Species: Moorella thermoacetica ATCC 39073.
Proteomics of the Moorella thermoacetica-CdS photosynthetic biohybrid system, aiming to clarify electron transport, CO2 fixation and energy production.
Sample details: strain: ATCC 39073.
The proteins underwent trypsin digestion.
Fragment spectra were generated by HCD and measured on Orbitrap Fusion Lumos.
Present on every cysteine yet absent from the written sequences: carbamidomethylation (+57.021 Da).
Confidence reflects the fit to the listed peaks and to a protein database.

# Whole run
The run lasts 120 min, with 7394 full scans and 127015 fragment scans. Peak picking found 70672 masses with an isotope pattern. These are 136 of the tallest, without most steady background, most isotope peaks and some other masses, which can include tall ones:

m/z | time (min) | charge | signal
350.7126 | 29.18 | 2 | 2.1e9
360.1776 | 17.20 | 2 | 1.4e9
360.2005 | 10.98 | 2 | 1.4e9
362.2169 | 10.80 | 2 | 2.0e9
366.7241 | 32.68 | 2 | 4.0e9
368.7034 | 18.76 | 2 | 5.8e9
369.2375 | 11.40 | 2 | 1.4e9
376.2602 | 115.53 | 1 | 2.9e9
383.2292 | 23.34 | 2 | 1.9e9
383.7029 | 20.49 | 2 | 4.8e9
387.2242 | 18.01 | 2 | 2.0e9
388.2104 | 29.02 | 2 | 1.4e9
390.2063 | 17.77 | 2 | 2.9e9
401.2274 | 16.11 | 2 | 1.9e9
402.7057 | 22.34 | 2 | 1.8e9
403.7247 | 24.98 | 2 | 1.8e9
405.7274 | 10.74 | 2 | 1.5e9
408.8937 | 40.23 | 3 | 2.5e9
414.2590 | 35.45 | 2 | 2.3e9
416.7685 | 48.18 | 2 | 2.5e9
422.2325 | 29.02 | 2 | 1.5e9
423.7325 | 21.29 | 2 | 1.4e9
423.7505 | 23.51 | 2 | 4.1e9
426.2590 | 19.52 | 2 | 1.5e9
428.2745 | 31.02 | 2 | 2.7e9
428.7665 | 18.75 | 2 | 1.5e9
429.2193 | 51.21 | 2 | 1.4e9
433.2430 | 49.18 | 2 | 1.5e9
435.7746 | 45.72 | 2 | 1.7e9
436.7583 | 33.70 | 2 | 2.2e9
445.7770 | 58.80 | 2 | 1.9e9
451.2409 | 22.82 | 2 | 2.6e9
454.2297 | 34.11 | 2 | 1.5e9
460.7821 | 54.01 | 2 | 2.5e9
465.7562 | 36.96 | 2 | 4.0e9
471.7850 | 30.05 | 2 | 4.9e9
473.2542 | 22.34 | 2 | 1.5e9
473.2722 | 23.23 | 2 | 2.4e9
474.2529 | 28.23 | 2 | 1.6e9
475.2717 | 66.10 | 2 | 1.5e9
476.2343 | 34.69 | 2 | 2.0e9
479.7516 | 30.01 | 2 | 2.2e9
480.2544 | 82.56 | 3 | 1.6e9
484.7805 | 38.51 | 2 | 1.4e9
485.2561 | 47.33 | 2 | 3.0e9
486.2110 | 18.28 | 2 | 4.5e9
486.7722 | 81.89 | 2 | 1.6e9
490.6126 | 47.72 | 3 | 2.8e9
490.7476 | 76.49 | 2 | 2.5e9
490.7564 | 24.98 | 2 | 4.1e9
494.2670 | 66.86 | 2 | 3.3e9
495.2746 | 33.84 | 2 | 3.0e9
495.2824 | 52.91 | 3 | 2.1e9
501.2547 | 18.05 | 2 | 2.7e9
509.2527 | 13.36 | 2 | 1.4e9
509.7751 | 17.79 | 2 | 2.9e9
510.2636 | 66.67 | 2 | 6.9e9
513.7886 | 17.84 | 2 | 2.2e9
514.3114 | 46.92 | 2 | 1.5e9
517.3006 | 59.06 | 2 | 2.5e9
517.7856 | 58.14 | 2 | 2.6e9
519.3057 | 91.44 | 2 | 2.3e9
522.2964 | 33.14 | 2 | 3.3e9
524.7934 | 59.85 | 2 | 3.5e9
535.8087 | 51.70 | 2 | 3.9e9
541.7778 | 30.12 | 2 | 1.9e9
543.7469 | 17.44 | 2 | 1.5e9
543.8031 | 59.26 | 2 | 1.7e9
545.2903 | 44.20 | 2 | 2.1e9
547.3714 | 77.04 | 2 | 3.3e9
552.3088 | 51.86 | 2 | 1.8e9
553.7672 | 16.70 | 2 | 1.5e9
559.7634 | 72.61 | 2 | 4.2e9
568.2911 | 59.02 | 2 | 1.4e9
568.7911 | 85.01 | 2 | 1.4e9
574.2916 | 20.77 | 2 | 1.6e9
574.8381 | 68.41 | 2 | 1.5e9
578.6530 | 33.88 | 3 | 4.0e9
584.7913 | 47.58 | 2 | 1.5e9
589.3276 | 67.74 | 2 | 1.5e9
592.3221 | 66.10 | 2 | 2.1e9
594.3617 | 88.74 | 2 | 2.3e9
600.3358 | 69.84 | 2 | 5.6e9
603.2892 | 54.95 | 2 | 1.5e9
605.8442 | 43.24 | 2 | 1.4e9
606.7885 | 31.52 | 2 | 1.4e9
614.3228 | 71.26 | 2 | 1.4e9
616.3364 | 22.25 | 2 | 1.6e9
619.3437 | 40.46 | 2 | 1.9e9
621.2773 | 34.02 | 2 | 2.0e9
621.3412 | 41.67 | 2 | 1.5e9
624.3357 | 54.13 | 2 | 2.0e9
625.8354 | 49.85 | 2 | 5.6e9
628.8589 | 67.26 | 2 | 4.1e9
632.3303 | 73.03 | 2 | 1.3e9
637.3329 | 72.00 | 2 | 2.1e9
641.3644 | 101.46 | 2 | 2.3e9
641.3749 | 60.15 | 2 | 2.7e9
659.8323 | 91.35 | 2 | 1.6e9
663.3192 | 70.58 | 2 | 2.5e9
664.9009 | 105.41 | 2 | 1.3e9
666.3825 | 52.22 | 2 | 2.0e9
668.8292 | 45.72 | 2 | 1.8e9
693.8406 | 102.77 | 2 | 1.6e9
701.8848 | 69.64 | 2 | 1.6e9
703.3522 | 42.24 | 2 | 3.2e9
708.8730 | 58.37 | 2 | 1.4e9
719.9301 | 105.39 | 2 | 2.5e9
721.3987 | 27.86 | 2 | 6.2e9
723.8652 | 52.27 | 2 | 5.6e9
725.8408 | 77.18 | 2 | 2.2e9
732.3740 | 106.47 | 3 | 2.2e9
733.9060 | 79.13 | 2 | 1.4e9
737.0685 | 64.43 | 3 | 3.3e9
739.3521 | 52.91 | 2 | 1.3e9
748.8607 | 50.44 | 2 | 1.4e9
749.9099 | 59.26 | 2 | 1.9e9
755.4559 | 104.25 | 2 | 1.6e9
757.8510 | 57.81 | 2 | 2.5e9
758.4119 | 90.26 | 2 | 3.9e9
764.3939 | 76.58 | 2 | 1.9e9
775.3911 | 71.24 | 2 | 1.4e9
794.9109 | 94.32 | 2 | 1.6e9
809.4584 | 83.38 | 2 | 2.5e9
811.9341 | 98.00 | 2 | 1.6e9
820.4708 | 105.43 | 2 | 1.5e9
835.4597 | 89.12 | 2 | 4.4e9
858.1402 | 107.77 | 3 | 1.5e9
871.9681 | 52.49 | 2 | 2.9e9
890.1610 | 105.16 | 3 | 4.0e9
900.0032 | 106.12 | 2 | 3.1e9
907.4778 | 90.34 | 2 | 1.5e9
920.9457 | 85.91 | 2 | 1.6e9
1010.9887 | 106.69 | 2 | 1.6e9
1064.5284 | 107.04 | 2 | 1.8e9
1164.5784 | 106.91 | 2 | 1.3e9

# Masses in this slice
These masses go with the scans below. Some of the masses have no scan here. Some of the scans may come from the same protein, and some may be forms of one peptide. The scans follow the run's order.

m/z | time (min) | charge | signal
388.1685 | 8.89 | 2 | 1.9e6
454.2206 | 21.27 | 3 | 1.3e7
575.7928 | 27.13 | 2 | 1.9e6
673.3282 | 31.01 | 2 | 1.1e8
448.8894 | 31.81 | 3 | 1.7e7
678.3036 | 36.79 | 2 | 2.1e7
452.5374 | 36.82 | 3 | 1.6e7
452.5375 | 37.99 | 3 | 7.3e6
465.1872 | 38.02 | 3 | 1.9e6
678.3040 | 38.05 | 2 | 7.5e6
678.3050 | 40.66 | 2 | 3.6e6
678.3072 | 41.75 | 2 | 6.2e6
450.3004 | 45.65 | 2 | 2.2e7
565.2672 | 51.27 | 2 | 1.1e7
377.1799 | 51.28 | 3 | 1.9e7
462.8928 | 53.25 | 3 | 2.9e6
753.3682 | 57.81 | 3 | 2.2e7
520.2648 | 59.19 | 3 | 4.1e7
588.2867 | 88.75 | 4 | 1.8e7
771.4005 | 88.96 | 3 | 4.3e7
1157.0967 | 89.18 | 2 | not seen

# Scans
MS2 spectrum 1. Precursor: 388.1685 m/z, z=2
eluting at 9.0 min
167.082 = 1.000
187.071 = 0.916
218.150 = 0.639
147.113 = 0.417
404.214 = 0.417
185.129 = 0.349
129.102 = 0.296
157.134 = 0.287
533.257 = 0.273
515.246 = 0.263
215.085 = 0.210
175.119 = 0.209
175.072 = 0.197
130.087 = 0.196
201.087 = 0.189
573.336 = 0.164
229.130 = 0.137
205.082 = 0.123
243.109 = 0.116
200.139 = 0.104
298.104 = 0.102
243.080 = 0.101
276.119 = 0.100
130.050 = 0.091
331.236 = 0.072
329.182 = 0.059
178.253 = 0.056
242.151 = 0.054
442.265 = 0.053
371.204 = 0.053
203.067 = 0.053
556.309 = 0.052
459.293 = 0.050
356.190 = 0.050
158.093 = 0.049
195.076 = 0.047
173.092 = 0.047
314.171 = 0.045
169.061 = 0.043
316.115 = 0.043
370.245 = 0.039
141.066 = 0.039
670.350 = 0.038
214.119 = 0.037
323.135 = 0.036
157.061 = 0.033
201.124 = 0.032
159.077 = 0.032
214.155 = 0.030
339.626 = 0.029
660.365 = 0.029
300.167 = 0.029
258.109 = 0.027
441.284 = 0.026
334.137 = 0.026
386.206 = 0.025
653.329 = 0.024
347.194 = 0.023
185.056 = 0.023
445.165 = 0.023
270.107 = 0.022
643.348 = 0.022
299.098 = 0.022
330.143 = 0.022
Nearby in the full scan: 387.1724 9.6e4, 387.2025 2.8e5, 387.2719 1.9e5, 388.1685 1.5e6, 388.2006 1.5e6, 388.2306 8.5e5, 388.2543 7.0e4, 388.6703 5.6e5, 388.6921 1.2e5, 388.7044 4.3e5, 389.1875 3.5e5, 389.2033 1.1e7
Labelled peaks: none
Match: unidentified
Several fragments fit a peptide of similar m/z: DSNQIAK (2+, m/z 388.20): y1 147.113, b2 203.067, y2 218.150, y3 331.236, b4 445.165, y4 459.293, y5 573.336, y6 660.365

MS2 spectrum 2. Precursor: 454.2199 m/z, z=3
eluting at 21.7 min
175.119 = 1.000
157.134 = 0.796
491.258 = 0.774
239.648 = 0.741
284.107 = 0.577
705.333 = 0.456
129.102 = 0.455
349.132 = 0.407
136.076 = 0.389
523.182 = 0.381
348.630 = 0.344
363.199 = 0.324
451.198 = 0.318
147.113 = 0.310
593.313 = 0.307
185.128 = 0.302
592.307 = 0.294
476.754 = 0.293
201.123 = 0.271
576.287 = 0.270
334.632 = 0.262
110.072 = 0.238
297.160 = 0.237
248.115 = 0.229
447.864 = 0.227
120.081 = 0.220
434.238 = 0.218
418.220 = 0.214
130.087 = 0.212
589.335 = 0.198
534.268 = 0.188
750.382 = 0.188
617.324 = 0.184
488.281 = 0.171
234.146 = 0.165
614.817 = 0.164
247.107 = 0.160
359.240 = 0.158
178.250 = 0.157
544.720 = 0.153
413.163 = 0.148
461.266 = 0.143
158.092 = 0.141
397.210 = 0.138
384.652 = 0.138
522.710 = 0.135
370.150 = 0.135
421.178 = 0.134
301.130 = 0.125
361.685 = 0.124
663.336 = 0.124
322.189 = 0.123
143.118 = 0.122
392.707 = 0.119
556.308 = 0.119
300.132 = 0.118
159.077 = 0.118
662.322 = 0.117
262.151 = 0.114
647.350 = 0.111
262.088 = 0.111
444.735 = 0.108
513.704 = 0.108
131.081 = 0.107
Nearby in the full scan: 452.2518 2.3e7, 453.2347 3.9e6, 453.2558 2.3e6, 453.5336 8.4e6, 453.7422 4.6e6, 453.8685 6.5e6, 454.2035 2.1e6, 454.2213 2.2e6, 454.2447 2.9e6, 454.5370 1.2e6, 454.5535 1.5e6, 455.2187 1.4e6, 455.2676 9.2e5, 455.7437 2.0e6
Labelled peaks:
mz,ion
147.113,y1
234.146,y2
397.210,y3
534.268,y4
647.350,y5
392.707,y6^2
476.754,y8^2
262.088,b2
129.102,y1-H2O
130.087,y1-NH3
110.072,imm. H
120.081,imm. F
136.076,imm. Y
Match: M(+15.99)NFPAHLHYSK, probability 0.99
Protein: Glycine cleavage system H protein (gcvH_2, A0AAC9MVX4, Neomoorella thermoacetica)

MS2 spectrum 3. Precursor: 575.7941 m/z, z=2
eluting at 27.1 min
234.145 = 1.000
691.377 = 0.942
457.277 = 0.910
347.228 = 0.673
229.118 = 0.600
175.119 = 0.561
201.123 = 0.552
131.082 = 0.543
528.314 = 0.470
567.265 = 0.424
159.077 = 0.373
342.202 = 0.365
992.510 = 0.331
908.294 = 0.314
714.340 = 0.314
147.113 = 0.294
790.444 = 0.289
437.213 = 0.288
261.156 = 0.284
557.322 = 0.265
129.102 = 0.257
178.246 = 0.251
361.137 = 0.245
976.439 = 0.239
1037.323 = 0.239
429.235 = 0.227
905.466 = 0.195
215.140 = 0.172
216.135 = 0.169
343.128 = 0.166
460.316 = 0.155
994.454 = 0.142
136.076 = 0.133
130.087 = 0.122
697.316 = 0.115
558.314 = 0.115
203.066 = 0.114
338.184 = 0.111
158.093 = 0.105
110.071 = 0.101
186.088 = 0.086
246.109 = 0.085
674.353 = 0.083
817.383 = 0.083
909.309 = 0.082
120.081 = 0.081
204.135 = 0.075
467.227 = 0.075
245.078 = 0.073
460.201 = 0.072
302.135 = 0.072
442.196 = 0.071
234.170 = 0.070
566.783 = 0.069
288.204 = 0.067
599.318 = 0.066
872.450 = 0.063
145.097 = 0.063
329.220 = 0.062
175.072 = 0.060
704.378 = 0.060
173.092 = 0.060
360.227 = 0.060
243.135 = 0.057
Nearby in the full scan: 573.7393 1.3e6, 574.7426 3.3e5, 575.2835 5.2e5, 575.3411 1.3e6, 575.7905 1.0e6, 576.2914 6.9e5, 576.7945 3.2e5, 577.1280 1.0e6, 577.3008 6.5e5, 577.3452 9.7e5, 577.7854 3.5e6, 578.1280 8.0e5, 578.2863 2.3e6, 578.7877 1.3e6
Labelled peaks:
mz,ion
147.113,y1
204.135,y2
261.156,y3
360.227,y4
457.277,y5
528.314,y6
691.377,y7
790.444,y8
905.466,y9
992.510,y10
159.077,b2
246.109,b3
361.137,b4
460.201,b5
129.102,y1-H2O
130.087,y1-NH3
674.353,y7-NH3
343.128,b4-H2O
442.196,b5-H2O
131.082,a2
566.783,p-H2O^2
302.135,SDV internal
136.076,imm. Y
Match: SASDVYAPVGGK, probability 0.99
Protein: Glycine cleavage system H protein (gcvH_2, A0AAC9MVX4, Neomoorella thermoacetica)

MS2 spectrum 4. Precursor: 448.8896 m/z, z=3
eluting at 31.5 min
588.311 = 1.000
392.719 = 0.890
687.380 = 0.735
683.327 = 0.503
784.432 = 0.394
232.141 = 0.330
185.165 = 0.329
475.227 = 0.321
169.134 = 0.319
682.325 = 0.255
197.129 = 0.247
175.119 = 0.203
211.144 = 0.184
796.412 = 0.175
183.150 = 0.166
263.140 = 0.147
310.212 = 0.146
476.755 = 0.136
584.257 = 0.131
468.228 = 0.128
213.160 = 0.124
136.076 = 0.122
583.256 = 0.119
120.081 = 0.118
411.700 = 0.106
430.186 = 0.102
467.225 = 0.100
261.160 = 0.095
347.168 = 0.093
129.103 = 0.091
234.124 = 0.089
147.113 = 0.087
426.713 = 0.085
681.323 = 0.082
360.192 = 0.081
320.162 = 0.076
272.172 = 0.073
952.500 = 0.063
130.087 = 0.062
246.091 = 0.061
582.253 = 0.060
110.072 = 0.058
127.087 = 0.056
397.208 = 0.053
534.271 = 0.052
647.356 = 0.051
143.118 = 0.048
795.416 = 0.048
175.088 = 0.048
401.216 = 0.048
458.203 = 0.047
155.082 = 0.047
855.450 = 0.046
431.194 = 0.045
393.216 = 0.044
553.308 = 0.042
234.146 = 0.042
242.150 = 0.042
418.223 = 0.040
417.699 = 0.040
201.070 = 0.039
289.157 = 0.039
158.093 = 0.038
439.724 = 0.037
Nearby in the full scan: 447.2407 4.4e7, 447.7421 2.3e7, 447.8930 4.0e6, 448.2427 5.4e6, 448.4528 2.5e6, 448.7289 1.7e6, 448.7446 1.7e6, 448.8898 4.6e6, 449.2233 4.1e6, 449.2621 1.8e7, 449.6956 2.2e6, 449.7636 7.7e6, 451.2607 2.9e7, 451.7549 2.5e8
Against scan 2, this peptide measures about 15.99 Da lighter. Recurring here: scan 2's y1, y2, y3, y4, y5 and y8^2. Shifted by that mass: that scan's b2 to 246.091.
Labelled peaks:
mz,ion
147.113,y1
234.146,y2
397.208,y3
534.271,y4
647.356,y5
855.450,y7
952.500,y8
476.755,y8^2
246.091,b2
129.103,y1-H2O
130.087,y1-NH3
110.072,imm. H
120.081,imm. F
136.076,imm. Y
Match: MNFPAHLHYSK, probability 0.90
Protein: Glycine cleavage system H protein (gcvH_2, A0AAC9MVX4, Neomoorella thermoacetica)
Probably mixed in: LPVIQDGR (2+, m/z 449.26): y1 175.119, b2 211.144, y2 232.141, b3 310.212, y3 347.168, y4 475.227, y5 588.311, y6 687.380, y7 784.432

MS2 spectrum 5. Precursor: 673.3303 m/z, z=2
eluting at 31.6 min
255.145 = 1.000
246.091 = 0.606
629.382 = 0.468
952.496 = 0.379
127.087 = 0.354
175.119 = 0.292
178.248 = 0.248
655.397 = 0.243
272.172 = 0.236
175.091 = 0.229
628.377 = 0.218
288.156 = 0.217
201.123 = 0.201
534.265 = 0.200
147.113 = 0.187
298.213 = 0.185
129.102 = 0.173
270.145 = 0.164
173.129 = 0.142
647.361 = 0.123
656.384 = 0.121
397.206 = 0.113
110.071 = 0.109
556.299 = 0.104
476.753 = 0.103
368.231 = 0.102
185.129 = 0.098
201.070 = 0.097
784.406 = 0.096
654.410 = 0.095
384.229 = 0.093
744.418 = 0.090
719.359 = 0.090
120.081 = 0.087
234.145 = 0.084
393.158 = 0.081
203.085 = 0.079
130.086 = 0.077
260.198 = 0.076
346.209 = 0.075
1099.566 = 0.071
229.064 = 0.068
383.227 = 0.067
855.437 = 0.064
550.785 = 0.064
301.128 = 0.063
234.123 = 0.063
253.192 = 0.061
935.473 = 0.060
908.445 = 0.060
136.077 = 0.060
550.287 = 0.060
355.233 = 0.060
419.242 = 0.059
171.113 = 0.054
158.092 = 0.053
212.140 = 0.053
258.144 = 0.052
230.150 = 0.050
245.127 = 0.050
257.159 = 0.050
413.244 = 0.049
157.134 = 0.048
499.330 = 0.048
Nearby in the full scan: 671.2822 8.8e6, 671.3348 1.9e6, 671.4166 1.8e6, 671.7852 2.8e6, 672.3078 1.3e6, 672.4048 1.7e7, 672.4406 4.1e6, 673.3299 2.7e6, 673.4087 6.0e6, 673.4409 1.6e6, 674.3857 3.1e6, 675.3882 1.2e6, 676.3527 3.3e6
Labelled peaks:
mz,ion
147.113,y1
234.145,y2
397.206,y3
534.265,y4
647.361,y5
784.406,y6
855.437,y7
952.496,y8
476.753,y8^2
1099.566,y9
550.287,y9^2
246.091,b2
393.158,b3
129.102,y1-H2O
130.086,y1-NH3
935.473,y8-NH3
229.064,b2-NH3
419.242,PAHL internal
556.299,PAHLH internal
719.359,PAHLHY internal
110.071,imm. H
120.081,imm. F
136.077,imm. Y
550.785,y9^2 M+1
Match: MNFPAHLHYSK with an M+1 precursor, probability 0.99
Protein: Glycine cleavage system H protein (gcvH_2, A0AAC9MVX4, Neomoorella thermoacetica)

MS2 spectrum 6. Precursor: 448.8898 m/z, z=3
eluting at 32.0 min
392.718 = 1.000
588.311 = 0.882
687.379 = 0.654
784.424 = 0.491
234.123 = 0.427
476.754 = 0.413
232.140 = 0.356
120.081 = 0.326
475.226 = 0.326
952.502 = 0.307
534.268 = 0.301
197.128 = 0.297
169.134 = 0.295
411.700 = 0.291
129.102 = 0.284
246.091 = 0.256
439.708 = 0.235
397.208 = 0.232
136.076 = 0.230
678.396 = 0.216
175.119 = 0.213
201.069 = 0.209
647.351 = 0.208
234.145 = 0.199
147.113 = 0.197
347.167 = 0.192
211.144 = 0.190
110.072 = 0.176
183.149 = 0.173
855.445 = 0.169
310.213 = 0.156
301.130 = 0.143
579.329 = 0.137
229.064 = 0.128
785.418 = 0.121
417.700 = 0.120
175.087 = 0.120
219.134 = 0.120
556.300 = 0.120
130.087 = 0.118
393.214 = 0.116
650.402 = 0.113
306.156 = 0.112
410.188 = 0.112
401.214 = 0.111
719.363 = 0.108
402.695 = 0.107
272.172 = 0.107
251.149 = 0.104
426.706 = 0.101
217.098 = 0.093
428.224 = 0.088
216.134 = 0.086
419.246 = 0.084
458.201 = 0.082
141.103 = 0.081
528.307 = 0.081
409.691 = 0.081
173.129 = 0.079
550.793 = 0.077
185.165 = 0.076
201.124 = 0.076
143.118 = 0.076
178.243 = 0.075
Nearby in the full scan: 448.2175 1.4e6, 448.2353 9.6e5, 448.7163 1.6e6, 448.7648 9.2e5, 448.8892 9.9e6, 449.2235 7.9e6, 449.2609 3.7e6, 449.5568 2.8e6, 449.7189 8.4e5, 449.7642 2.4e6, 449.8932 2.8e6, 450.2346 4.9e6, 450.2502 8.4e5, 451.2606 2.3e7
Same precursor as scan 4 and at about the same time. Shared peaks include scan 4's y1, y2, y3, y4, y5, y7, y8 and y8^2.
Labelled peaks:
mz,ion
147.113,y1
234.145,y2
397.208,y3
534.268,y4
647.351,y5
855.445,y7
428.224,y7^2
952.502,y8
476.754,y8^2
246.091,b2
129.102,y1-H2O
130.087,y1-NH3
216.134,y2-H2O
229.064,b2-NH3
306.156,PAH internal
556.300,PAHLH internal
719.363,PAHLHY internal
110.072,imm. H
120.081,imm. F
136.076,imm. Y
Match: MNFPAHLHYSK, probability 0.99
Protein: Glycine cleavage system H protein (gcvH_2, A0AAC9MVX4, Neomoorella thermoacetica)
Probably mixed in: LPVIQDGR (2+, m/z 449.26): y1 175.119, b2 211.144, y2 232.140, b3 310.213, y3 347.167, y4 475.226, y5 588.311, y6 687.379

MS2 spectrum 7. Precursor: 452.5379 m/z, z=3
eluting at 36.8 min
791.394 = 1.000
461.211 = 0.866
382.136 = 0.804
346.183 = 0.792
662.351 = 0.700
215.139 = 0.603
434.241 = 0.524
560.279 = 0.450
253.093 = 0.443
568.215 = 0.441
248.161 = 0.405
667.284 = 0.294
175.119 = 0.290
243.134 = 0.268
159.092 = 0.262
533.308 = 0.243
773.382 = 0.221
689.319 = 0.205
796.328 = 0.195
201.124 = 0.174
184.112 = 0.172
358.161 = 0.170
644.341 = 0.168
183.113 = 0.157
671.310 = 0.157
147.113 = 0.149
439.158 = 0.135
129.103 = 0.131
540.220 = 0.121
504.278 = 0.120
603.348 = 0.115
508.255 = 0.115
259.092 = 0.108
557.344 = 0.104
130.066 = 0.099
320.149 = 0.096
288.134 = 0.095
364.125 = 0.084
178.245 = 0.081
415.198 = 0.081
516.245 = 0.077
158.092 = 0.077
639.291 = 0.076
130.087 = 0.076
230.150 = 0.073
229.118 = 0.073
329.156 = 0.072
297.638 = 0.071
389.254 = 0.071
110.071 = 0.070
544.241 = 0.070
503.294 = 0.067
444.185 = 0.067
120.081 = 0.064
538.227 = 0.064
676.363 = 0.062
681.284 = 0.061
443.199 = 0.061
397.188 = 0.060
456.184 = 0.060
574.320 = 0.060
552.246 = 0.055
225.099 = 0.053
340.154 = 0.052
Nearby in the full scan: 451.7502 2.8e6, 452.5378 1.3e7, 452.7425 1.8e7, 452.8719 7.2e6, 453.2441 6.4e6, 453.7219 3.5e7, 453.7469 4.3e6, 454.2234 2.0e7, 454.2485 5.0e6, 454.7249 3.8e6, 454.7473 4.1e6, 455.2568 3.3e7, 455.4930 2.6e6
Labelled peaks:
mz,ion
175.119,y1
346.183,y3
461.211,y4
560.279,y5
689.319,y6
253.093,b2
382.136,b3
568.215,b4
667.284,b5
796.328,b6
158.092,y1-NH3
329.156,y3-NH3
443.199,y4-H2O
444.185,y4-NH3
671.310,y6-H2O
364.125,b3-H2O
225.099,a2
540.220,a4
639.291,a5
201.124,VE-CO internal
229.118,VE internal
397.188,EWV-H2O internal
415.198,EWV internal
544.241,EWVE internal
110.071,imm. H
159.092,imm. W
Match: DHEWVEVDGNR, probability 0.99
Protein: Glycine cleavage system H protein (gcvH_2, A0AAC9MVX4, Neomoorella thermoacetica)
Probably mixed in: IEEVWTK (2+, m/z 452.74): y1 147.113, b2 243.134, y2 248.161, y3 434.241, y4 533.308, y5 662.351, y6 791.394

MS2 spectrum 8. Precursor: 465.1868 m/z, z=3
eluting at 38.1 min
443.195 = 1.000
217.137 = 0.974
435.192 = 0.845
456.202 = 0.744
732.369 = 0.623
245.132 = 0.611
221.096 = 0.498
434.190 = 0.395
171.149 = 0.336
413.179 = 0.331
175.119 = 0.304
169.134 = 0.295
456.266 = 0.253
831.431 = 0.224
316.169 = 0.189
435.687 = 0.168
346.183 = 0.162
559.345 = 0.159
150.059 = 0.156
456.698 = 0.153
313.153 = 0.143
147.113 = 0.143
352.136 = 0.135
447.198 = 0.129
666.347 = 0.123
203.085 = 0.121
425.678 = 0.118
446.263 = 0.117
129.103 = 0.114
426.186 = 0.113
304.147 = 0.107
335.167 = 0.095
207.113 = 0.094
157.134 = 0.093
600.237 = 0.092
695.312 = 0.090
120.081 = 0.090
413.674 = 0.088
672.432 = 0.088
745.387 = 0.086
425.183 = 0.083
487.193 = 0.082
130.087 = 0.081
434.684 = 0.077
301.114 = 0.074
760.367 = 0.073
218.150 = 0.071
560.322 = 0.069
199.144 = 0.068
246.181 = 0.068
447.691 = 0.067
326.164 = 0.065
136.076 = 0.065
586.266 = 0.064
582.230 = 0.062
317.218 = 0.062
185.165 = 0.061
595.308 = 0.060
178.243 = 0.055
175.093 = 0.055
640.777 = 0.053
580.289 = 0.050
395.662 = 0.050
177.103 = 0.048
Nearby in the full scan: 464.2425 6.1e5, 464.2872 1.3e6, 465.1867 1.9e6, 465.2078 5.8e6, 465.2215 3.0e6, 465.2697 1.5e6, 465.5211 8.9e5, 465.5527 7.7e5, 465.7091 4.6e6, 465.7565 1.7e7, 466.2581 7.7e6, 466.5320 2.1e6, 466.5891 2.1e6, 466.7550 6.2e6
Labelled peaks: none
Match: none found

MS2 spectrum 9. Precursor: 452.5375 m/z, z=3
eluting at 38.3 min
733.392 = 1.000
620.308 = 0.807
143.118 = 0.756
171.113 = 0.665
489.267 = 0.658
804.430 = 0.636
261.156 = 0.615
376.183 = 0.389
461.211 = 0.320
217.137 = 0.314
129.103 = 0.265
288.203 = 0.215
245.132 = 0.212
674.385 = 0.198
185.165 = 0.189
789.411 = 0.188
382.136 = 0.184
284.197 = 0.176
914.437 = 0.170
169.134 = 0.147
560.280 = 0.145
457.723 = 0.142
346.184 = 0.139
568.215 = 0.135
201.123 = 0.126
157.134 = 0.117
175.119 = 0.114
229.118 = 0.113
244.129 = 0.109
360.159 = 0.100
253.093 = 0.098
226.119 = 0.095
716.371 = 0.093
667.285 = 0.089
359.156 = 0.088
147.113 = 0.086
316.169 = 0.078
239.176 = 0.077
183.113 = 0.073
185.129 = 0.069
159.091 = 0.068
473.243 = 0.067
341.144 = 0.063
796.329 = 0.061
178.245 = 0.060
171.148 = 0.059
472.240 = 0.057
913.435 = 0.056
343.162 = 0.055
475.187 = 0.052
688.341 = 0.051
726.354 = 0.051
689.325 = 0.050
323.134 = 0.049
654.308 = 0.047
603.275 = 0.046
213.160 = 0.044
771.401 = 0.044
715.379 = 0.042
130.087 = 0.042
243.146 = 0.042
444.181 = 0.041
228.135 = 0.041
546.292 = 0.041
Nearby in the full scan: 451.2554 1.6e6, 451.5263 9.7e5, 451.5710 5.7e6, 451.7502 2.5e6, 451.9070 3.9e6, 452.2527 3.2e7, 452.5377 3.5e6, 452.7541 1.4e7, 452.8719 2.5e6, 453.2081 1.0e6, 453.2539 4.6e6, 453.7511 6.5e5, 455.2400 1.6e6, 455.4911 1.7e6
Same precursor as scan 7. The peaks in common include scan 7's b4, b5, b6, y1, y3, y4, y5 and y6.
Labelled peaks:
mz,ion
175.119,y1
346.184,y3
461.211,y4
560.280,y5
689.325,y6
253.093,b2
382.136,b3
568.215,b4
667.285,b5
796.329,b6
444.181,y4-NH3
159.091,imm. W
Match: DHEWVEVDGNR, probability 0.90
Protein: Glycine cleavage system H protein (gcvH_2, A0AAC9MVX4, Neomoorella thermoacetica)
Probably mixed in: VALMLDNK (2+, m/z 452.25): y1 147.113, b2 171.113, y2 261.156, b3 284.197, y3 376.183, y4 489.267, y5 620.308, y6 733.392, y7 804.430

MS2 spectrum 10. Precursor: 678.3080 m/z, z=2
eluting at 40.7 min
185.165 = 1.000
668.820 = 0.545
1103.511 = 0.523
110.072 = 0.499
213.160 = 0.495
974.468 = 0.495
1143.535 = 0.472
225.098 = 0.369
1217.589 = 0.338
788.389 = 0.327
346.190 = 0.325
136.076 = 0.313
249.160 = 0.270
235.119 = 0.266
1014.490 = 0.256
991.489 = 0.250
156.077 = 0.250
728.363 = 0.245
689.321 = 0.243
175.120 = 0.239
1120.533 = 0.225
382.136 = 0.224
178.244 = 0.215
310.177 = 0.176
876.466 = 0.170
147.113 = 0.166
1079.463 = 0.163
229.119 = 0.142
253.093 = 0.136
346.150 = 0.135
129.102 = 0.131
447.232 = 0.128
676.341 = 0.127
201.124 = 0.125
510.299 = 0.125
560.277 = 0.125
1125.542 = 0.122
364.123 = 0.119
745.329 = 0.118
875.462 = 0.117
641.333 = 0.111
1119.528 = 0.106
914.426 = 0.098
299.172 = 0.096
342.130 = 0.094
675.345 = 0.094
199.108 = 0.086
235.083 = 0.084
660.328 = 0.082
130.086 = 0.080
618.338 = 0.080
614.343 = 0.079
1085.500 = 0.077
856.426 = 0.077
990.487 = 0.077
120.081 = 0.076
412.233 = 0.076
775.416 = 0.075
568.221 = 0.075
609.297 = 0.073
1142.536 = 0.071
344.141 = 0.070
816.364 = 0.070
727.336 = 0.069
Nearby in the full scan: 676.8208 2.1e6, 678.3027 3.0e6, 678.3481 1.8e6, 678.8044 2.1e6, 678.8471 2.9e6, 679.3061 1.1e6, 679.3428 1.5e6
Same neutral mass as scan 7, at another charge, but 4 min later. Shared peaks include that scan's b2, b3, y1, y5 and y6.
Labelled peaks:
mz,ion
175.120,y1
560.277,y5
689.321,y6
788.389,y7
974.468,y8
1103.511,y9
253.093,b2
382.136,b3
1085.500,y9-H2O
235.083,b2-H2O
364.123,b3-H2O
225.098,a2
110.072,imm. H
Match: DHEWVEVDGNR, probability 0.90
Protein: Glycine cleavage system H protein (gcvH_2, A0AAC9MVX4, Neomoorella thermoacetica)

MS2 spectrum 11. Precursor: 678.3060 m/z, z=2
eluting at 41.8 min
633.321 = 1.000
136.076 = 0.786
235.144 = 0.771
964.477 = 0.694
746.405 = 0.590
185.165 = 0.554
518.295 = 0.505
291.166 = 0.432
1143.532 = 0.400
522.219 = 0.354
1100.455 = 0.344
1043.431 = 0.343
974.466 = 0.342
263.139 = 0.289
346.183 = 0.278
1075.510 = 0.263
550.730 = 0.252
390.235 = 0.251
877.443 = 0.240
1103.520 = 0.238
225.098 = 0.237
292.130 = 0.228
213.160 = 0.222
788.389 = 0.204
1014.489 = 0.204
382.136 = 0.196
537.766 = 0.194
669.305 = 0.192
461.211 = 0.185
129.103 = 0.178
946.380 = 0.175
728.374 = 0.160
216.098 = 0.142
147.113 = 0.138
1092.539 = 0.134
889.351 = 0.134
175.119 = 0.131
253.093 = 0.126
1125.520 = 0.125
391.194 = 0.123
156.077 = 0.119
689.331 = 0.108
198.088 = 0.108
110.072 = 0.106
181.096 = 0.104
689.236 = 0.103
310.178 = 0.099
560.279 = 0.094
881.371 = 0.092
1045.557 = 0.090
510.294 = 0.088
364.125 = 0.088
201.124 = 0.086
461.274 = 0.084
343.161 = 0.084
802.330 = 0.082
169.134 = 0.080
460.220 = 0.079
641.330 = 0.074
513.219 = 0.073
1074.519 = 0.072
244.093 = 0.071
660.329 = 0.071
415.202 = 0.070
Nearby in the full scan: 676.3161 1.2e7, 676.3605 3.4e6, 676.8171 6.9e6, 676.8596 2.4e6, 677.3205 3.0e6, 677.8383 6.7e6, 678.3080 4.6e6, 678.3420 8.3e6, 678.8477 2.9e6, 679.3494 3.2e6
The same precursor as scan 10. The peaks in common include scan 10's b2, b3, y1, y5, y7, y8 and y9.
Labelled peaks:
mz,ion
175.119,y1
346.183,y3
461.211,y4
560.279,y5
788.389,y7
974.466,y8
1103.520,y9
253.093,b2
382.136,b3
364.125,b3-H2O
225.098,a2
110.072,imm. H
Match: DHEWVEVDGNR, probability 0.99
Protein: Glycine cleavage system H protein (gcvH_2, A0AAC9MVX4, Neomoorella thermoacetica)

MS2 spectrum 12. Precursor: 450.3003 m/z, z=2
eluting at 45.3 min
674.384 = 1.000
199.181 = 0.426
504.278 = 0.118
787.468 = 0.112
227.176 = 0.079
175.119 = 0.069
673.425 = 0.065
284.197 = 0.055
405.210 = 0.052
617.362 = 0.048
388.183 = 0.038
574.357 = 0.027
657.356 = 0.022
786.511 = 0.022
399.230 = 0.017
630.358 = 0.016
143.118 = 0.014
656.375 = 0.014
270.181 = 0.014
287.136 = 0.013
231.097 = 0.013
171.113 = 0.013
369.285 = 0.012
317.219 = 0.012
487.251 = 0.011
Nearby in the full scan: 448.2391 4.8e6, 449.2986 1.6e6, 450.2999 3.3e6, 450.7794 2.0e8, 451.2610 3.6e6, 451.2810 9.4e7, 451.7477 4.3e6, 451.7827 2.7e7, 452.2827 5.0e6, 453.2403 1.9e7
Labelled peaks: none
Match: unknown
Several fragments fit a peptide of similar m/z: LIGLVTER (2+, m/z 450.78): y1 175.119, b2 227.176, b3 284.197, y3 405.210, y4 504.278, y5 617.362, y6 674.384, y7 787.468

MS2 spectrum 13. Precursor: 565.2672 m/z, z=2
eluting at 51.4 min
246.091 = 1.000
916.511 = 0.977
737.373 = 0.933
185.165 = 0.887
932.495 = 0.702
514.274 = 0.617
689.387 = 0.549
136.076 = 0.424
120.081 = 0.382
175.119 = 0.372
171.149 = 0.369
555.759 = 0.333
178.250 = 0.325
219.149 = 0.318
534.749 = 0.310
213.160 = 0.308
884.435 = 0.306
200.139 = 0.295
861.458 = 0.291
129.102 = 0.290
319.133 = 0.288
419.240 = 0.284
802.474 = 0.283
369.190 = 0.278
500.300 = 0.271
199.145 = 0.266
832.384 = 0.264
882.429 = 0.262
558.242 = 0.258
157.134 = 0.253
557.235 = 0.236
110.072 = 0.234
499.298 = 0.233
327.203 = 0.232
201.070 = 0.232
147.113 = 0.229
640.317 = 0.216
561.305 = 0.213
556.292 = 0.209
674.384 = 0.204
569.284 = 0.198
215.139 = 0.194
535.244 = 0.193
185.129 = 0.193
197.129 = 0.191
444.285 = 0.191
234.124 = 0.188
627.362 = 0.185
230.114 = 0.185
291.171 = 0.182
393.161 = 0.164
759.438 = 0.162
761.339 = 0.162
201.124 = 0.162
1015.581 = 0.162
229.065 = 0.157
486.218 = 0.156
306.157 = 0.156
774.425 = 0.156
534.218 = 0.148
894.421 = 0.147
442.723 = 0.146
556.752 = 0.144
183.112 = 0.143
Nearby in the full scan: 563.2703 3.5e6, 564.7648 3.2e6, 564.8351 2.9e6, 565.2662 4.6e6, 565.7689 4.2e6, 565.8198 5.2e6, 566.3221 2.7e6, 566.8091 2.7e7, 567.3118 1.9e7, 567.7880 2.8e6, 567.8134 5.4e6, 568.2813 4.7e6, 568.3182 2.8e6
Relative to scan 4, the neutral mass is about 215.13 Da lighter. The peaks in common include scan 4's b2. Shifted by that mass, divided by the ion's charge: that scan's y7 to 640.317 (y5 here), y8 to 737.373 (y6 here), y8^2 to 369.190 (y6^2 here).
Labelled peaks:
mz,ion
569.284,y4
640.317,y5
737.373,y6
369.190,y6^2
884.435,y7
442.723,y7^2
246.091,b2
393.161,b3
229.065,b2-NH3
556.752,p-NH3^2
306.157,PAH internal
419.240,PAHL internal
110.072,imm. H
120.081,imm. F
136.076,imm. Y
Match: MNFPAHLHY, probability 0.95
Protein: Glycine cleavage system H protein (gcvH_2, A0AAC9MVX4, Neomoorella thermoacetica)

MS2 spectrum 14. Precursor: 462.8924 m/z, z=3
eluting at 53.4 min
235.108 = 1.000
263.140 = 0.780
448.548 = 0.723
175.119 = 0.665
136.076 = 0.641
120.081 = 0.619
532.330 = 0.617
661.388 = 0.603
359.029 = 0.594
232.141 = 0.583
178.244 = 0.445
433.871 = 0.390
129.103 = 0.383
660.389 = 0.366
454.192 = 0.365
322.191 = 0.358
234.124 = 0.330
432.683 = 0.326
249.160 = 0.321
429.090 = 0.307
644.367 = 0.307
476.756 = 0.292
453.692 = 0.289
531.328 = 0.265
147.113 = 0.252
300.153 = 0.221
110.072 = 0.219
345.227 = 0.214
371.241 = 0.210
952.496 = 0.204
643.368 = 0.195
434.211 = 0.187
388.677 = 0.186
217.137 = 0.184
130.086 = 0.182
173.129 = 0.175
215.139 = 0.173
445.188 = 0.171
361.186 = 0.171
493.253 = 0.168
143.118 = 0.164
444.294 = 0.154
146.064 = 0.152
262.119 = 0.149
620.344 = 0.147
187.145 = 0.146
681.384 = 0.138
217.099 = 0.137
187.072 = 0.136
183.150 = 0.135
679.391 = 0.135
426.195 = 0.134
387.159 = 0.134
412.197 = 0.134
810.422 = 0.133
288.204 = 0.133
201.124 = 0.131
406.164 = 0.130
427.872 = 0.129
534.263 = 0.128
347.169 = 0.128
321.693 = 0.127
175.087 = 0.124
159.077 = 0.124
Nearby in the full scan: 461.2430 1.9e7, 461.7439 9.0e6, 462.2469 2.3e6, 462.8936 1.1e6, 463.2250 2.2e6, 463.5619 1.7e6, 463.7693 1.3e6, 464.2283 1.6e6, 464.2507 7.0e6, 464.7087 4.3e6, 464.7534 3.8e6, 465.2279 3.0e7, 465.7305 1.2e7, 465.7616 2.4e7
Relative to scan 6, the neutral mass is about 42.01 Da heavier. Shared peaks include that scan's y1, y4, y8 and y8^2.
Labelled peaks:
mz,ion
147.113,y1
534.263,y4
952.496,y8
476.756,y8^2
129.103,y1-H2O
130.086,y1-NH3
146.064,a1
110.072,imm. H
120.081,imm. F
136.076,imm. Y
Match: (+42.01)-MNFPAHLHYSK, probability 0.90
Protein: Glycine cleavage system H protein (gcvH_2, A0AAC9MVX4, Neomoorella thermoacetica)

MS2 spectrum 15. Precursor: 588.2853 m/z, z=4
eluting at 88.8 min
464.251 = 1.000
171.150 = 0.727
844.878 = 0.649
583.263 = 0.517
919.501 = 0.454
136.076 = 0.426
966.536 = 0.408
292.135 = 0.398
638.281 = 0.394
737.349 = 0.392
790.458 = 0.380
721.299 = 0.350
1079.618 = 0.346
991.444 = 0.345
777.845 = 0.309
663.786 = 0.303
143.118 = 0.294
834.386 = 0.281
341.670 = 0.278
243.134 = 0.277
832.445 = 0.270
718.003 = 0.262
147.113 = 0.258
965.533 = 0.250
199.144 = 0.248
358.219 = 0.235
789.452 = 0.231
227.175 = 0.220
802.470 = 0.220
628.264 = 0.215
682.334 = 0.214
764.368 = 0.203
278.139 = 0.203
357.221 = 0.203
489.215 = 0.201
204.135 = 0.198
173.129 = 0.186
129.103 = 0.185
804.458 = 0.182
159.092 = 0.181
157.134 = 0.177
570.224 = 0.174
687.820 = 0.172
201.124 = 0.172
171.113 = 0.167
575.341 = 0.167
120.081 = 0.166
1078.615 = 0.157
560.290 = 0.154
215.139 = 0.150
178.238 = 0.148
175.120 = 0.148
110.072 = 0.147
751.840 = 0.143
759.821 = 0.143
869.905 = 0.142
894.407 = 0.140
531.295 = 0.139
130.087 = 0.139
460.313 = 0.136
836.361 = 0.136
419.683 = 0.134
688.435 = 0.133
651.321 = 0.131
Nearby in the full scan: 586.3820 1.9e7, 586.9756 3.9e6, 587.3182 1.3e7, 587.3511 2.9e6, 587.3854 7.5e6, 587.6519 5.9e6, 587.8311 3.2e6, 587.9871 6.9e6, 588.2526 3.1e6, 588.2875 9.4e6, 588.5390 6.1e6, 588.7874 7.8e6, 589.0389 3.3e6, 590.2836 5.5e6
Labelled peaks:
mz,ion
147.113,y1
204.135,y2
464.251,y4
628.264,y11^2
663.786,y12^2
721.299,y13^2
777.845,y14^2
834.386,y15^2
869.905,y16^2
991.444,y18^2
199.144,b2
129.103,y1-H2O
130.087,y1-NH3
171.150,a2
136.076,imm. Y
Match: VVAVNEALLDAPQDINADPYGK with a calcium ion in place of two protons (+37.947 Da) (unlocalised), probability 0.90
Protein: Glycine cleavage system H protein (gcvH_2, A0AAC9MVX4, Neomoorella thermoacetica)

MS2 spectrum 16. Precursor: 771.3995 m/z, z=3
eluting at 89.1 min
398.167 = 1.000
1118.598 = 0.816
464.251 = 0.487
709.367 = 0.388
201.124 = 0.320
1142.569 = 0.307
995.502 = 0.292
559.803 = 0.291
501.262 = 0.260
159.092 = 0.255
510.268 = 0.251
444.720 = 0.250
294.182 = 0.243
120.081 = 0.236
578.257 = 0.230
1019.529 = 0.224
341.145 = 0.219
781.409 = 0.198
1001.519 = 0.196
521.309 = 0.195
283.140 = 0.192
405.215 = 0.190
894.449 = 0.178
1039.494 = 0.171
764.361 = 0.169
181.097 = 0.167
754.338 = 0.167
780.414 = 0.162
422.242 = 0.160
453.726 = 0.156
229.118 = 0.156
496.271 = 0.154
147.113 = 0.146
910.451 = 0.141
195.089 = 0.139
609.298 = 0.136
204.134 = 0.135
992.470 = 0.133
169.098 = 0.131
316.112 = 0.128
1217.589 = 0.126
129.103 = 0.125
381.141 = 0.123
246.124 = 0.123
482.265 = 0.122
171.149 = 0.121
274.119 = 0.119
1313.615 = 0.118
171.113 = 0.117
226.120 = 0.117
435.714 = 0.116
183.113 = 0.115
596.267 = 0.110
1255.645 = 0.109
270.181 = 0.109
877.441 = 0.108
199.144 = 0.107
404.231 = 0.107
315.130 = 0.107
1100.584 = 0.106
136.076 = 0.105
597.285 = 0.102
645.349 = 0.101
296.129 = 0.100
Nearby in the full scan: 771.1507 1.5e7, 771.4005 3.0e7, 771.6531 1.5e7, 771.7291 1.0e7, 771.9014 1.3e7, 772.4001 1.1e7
Compared with scan 15, the neutral mass is about 37.94 Da lighter. Shared peaks include that scan's b2, y1, y2 and y4. Moved by the same mass, divided by the ion's charge: that scan's y11^2 to 609.298.
Labelled peaks:
mz,ion
147.113,y1
204.134,y2
464.251,y4
764.361,y7
877.441,y8
992.470,y9
1217.589,y11
609.298,y11^2
199.144,b2
270.181,b3
129.103,y1-H2O
171.149,a2
136.076,imm. Y
Match: VVAVNEALLDAPQDINADPYGK, probability 0.90
Protein: Glycine cleavage system H protein (gcvH_2, A0AAC9MVX4, Neomoorella thermoacetica)
Probably mixed in: EVSWEEALDYTAK (2+, m/z 770.86): b2 229.118, y4 482.265, y5 597.285, y7 781.409, y8 910.451, y9 1039.494

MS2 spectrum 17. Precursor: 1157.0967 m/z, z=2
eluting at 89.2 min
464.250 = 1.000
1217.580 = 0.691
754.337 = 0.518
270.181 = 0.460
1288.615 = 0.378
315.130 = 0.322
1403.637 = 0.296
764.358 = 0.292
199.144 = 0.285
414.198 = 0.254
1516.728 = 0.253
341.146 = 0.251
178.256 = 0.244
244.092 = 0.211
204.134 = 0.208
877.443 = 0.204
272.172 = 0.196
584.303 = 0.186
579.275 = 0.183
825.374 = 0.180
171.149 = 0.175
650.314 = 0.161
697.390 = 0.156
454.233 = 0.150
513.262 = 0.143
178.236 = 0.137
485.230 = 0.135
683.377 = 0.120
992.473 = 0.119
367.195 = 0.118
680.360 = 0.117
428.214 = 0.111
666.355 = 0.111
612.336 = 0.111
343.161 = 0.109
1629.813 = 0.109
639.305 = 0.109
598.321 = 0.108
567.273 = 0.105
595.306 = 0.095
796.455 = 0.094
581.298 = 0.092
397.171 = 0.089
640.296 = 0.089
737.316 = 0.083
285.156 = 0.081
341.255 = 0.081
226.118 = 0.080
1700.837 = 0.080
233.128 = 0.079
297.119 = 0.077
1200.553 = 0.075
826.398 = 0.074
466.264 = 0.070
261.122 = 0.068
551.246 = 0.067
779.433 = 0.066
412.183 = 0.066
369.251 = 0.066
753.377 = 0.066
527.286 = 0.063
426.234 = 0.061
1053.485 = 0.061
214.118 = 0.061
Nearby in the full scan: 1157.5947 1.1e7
Labelled peaks:
mz,ion
204.134,y2
367.195,y3
464.250,y4
579.275,y5
650.314,y6
764.358,y7
877.443,y8
992.473,y9
1217.580,y11
1288.615,y12
1403.637,y13
1516.728,y14
1629.813,y15
1700.837,y16
199.144,b2
270.181,b3
369.251,b4
612.336,b6
683.377,b7
796.455,b8
1200.553,y11-NH3
466.264,b5-NH3
595.306,b6-NH3
779.433,b8-NH3
171.149,a2
341.255,a4
214.118,VN internal
226.118,PQ internal
233.128,PY-CO internal
244.092,NE internal
261.122,PY internal
285.156,AVN internal
297.119,NEA-H2O internal
315.130,NEA internal
341.146,PQD internal
343.161,VNE internal
412.183,DAPQ internal
414.198,AVNE internal
428.214,NEAL internal
454.233,PQDI internal
639.305,PQDINA internal
Match: VVAVNEALLDAPQDINADPYGK with an M+1 precursor, probability 0.99
Protein: Glycine cleavage system H protein (gcvH_2, A0AAC9MVX4, Neomoorella thermoacetica)

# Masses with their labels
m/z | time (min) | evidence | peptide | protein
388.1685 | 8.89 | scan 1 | unknown | -
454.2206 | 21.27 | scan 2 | M(+15.99)NFPAHLHYSK | Glycine cleavage system H protein (A0AAC9MVX4)
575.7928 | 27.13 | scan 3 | SASDVYAPVGGK | Glycine cleavage system H protein (A0AAC9MVX4)
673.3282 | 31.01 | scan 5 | MNFPAHLHYSK with an M+1 precursor | Glycine cleavage system H protein (A0AAC9MVX4)
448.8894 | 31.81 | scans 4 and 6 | MNFPAHLHYSK | Glycine cleavage system H protein (A0AAC9MVX4)
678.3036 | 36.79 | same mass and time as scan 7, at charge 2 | DHEWVEVDGNR | Glycine cleavage system H protein (A0AAC9MVX4)
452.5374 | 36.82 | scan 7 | DHEWVEVDGNR | Glycine cleavage system H protein (A0AAC9MVX4)
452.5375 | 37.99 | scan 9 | DHEWVEVDGNR | Glycine cleavage system H protein (A0AAC9MVX4)
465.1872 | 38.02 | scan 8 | unknown | -
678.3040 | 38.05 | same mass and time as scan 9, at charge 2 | DHEWVEVDGNR | Glycine cleavage system H protein (A0AAC9MVX4)
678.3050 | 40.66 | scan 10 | DHEWVEVDGNR | Glycine cleavage system H protein (A0AAC9MVX4)
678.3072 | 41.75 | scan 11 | DHEWVEVDGNR | Glycine cleavage system H protein (A0AAC9MVX4)
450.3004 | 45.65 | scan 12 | unknown | -
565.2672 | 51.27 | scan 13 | MNFPAHLHY | Glycine cleavage system H protein (A0AAC9MVX4)
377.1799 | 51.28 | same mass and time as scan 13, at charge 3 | MNFPAHLHY | Glycine cleavage system H protein (A0AAC9MVX4)
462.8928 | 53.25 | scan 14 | (+42.01)-MNFPAHLHYSK | Glycine cleavage system H protein (A0AAC9MVX4)
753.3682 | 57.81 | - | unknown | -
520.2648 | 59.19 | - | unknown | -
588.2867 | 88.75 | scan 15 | VVAVNEALLDAPQDINADPYGK + a calcium ion in place of two protons (+37.947 Da) (site open) | Glycine cleavage system H protein (A0AAC9MVX4)
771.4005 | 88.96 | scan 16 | VVAVNEALLDAPQDINADPYGK | Glycine cleavage system H protein (A0AAC9MVX4)
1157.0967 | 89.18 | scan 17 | VVAVNEALLDAPQDINADPYGK with an M+1 precursor | Glycine cleavage system H protein (A0AAC9MVX4)

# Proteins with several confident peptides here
- Scans 2, 3, 4, 5, 6, 7, 9, 10, 11, 13, 14, 15, 16 and 17: 5 peptides of Glycine cleavage system H protein (gcvH_2, A0AAC9MVX4, Neomoorella thermoacetica). These scans cover residues 1-22 and 64-97 of its 130 residues.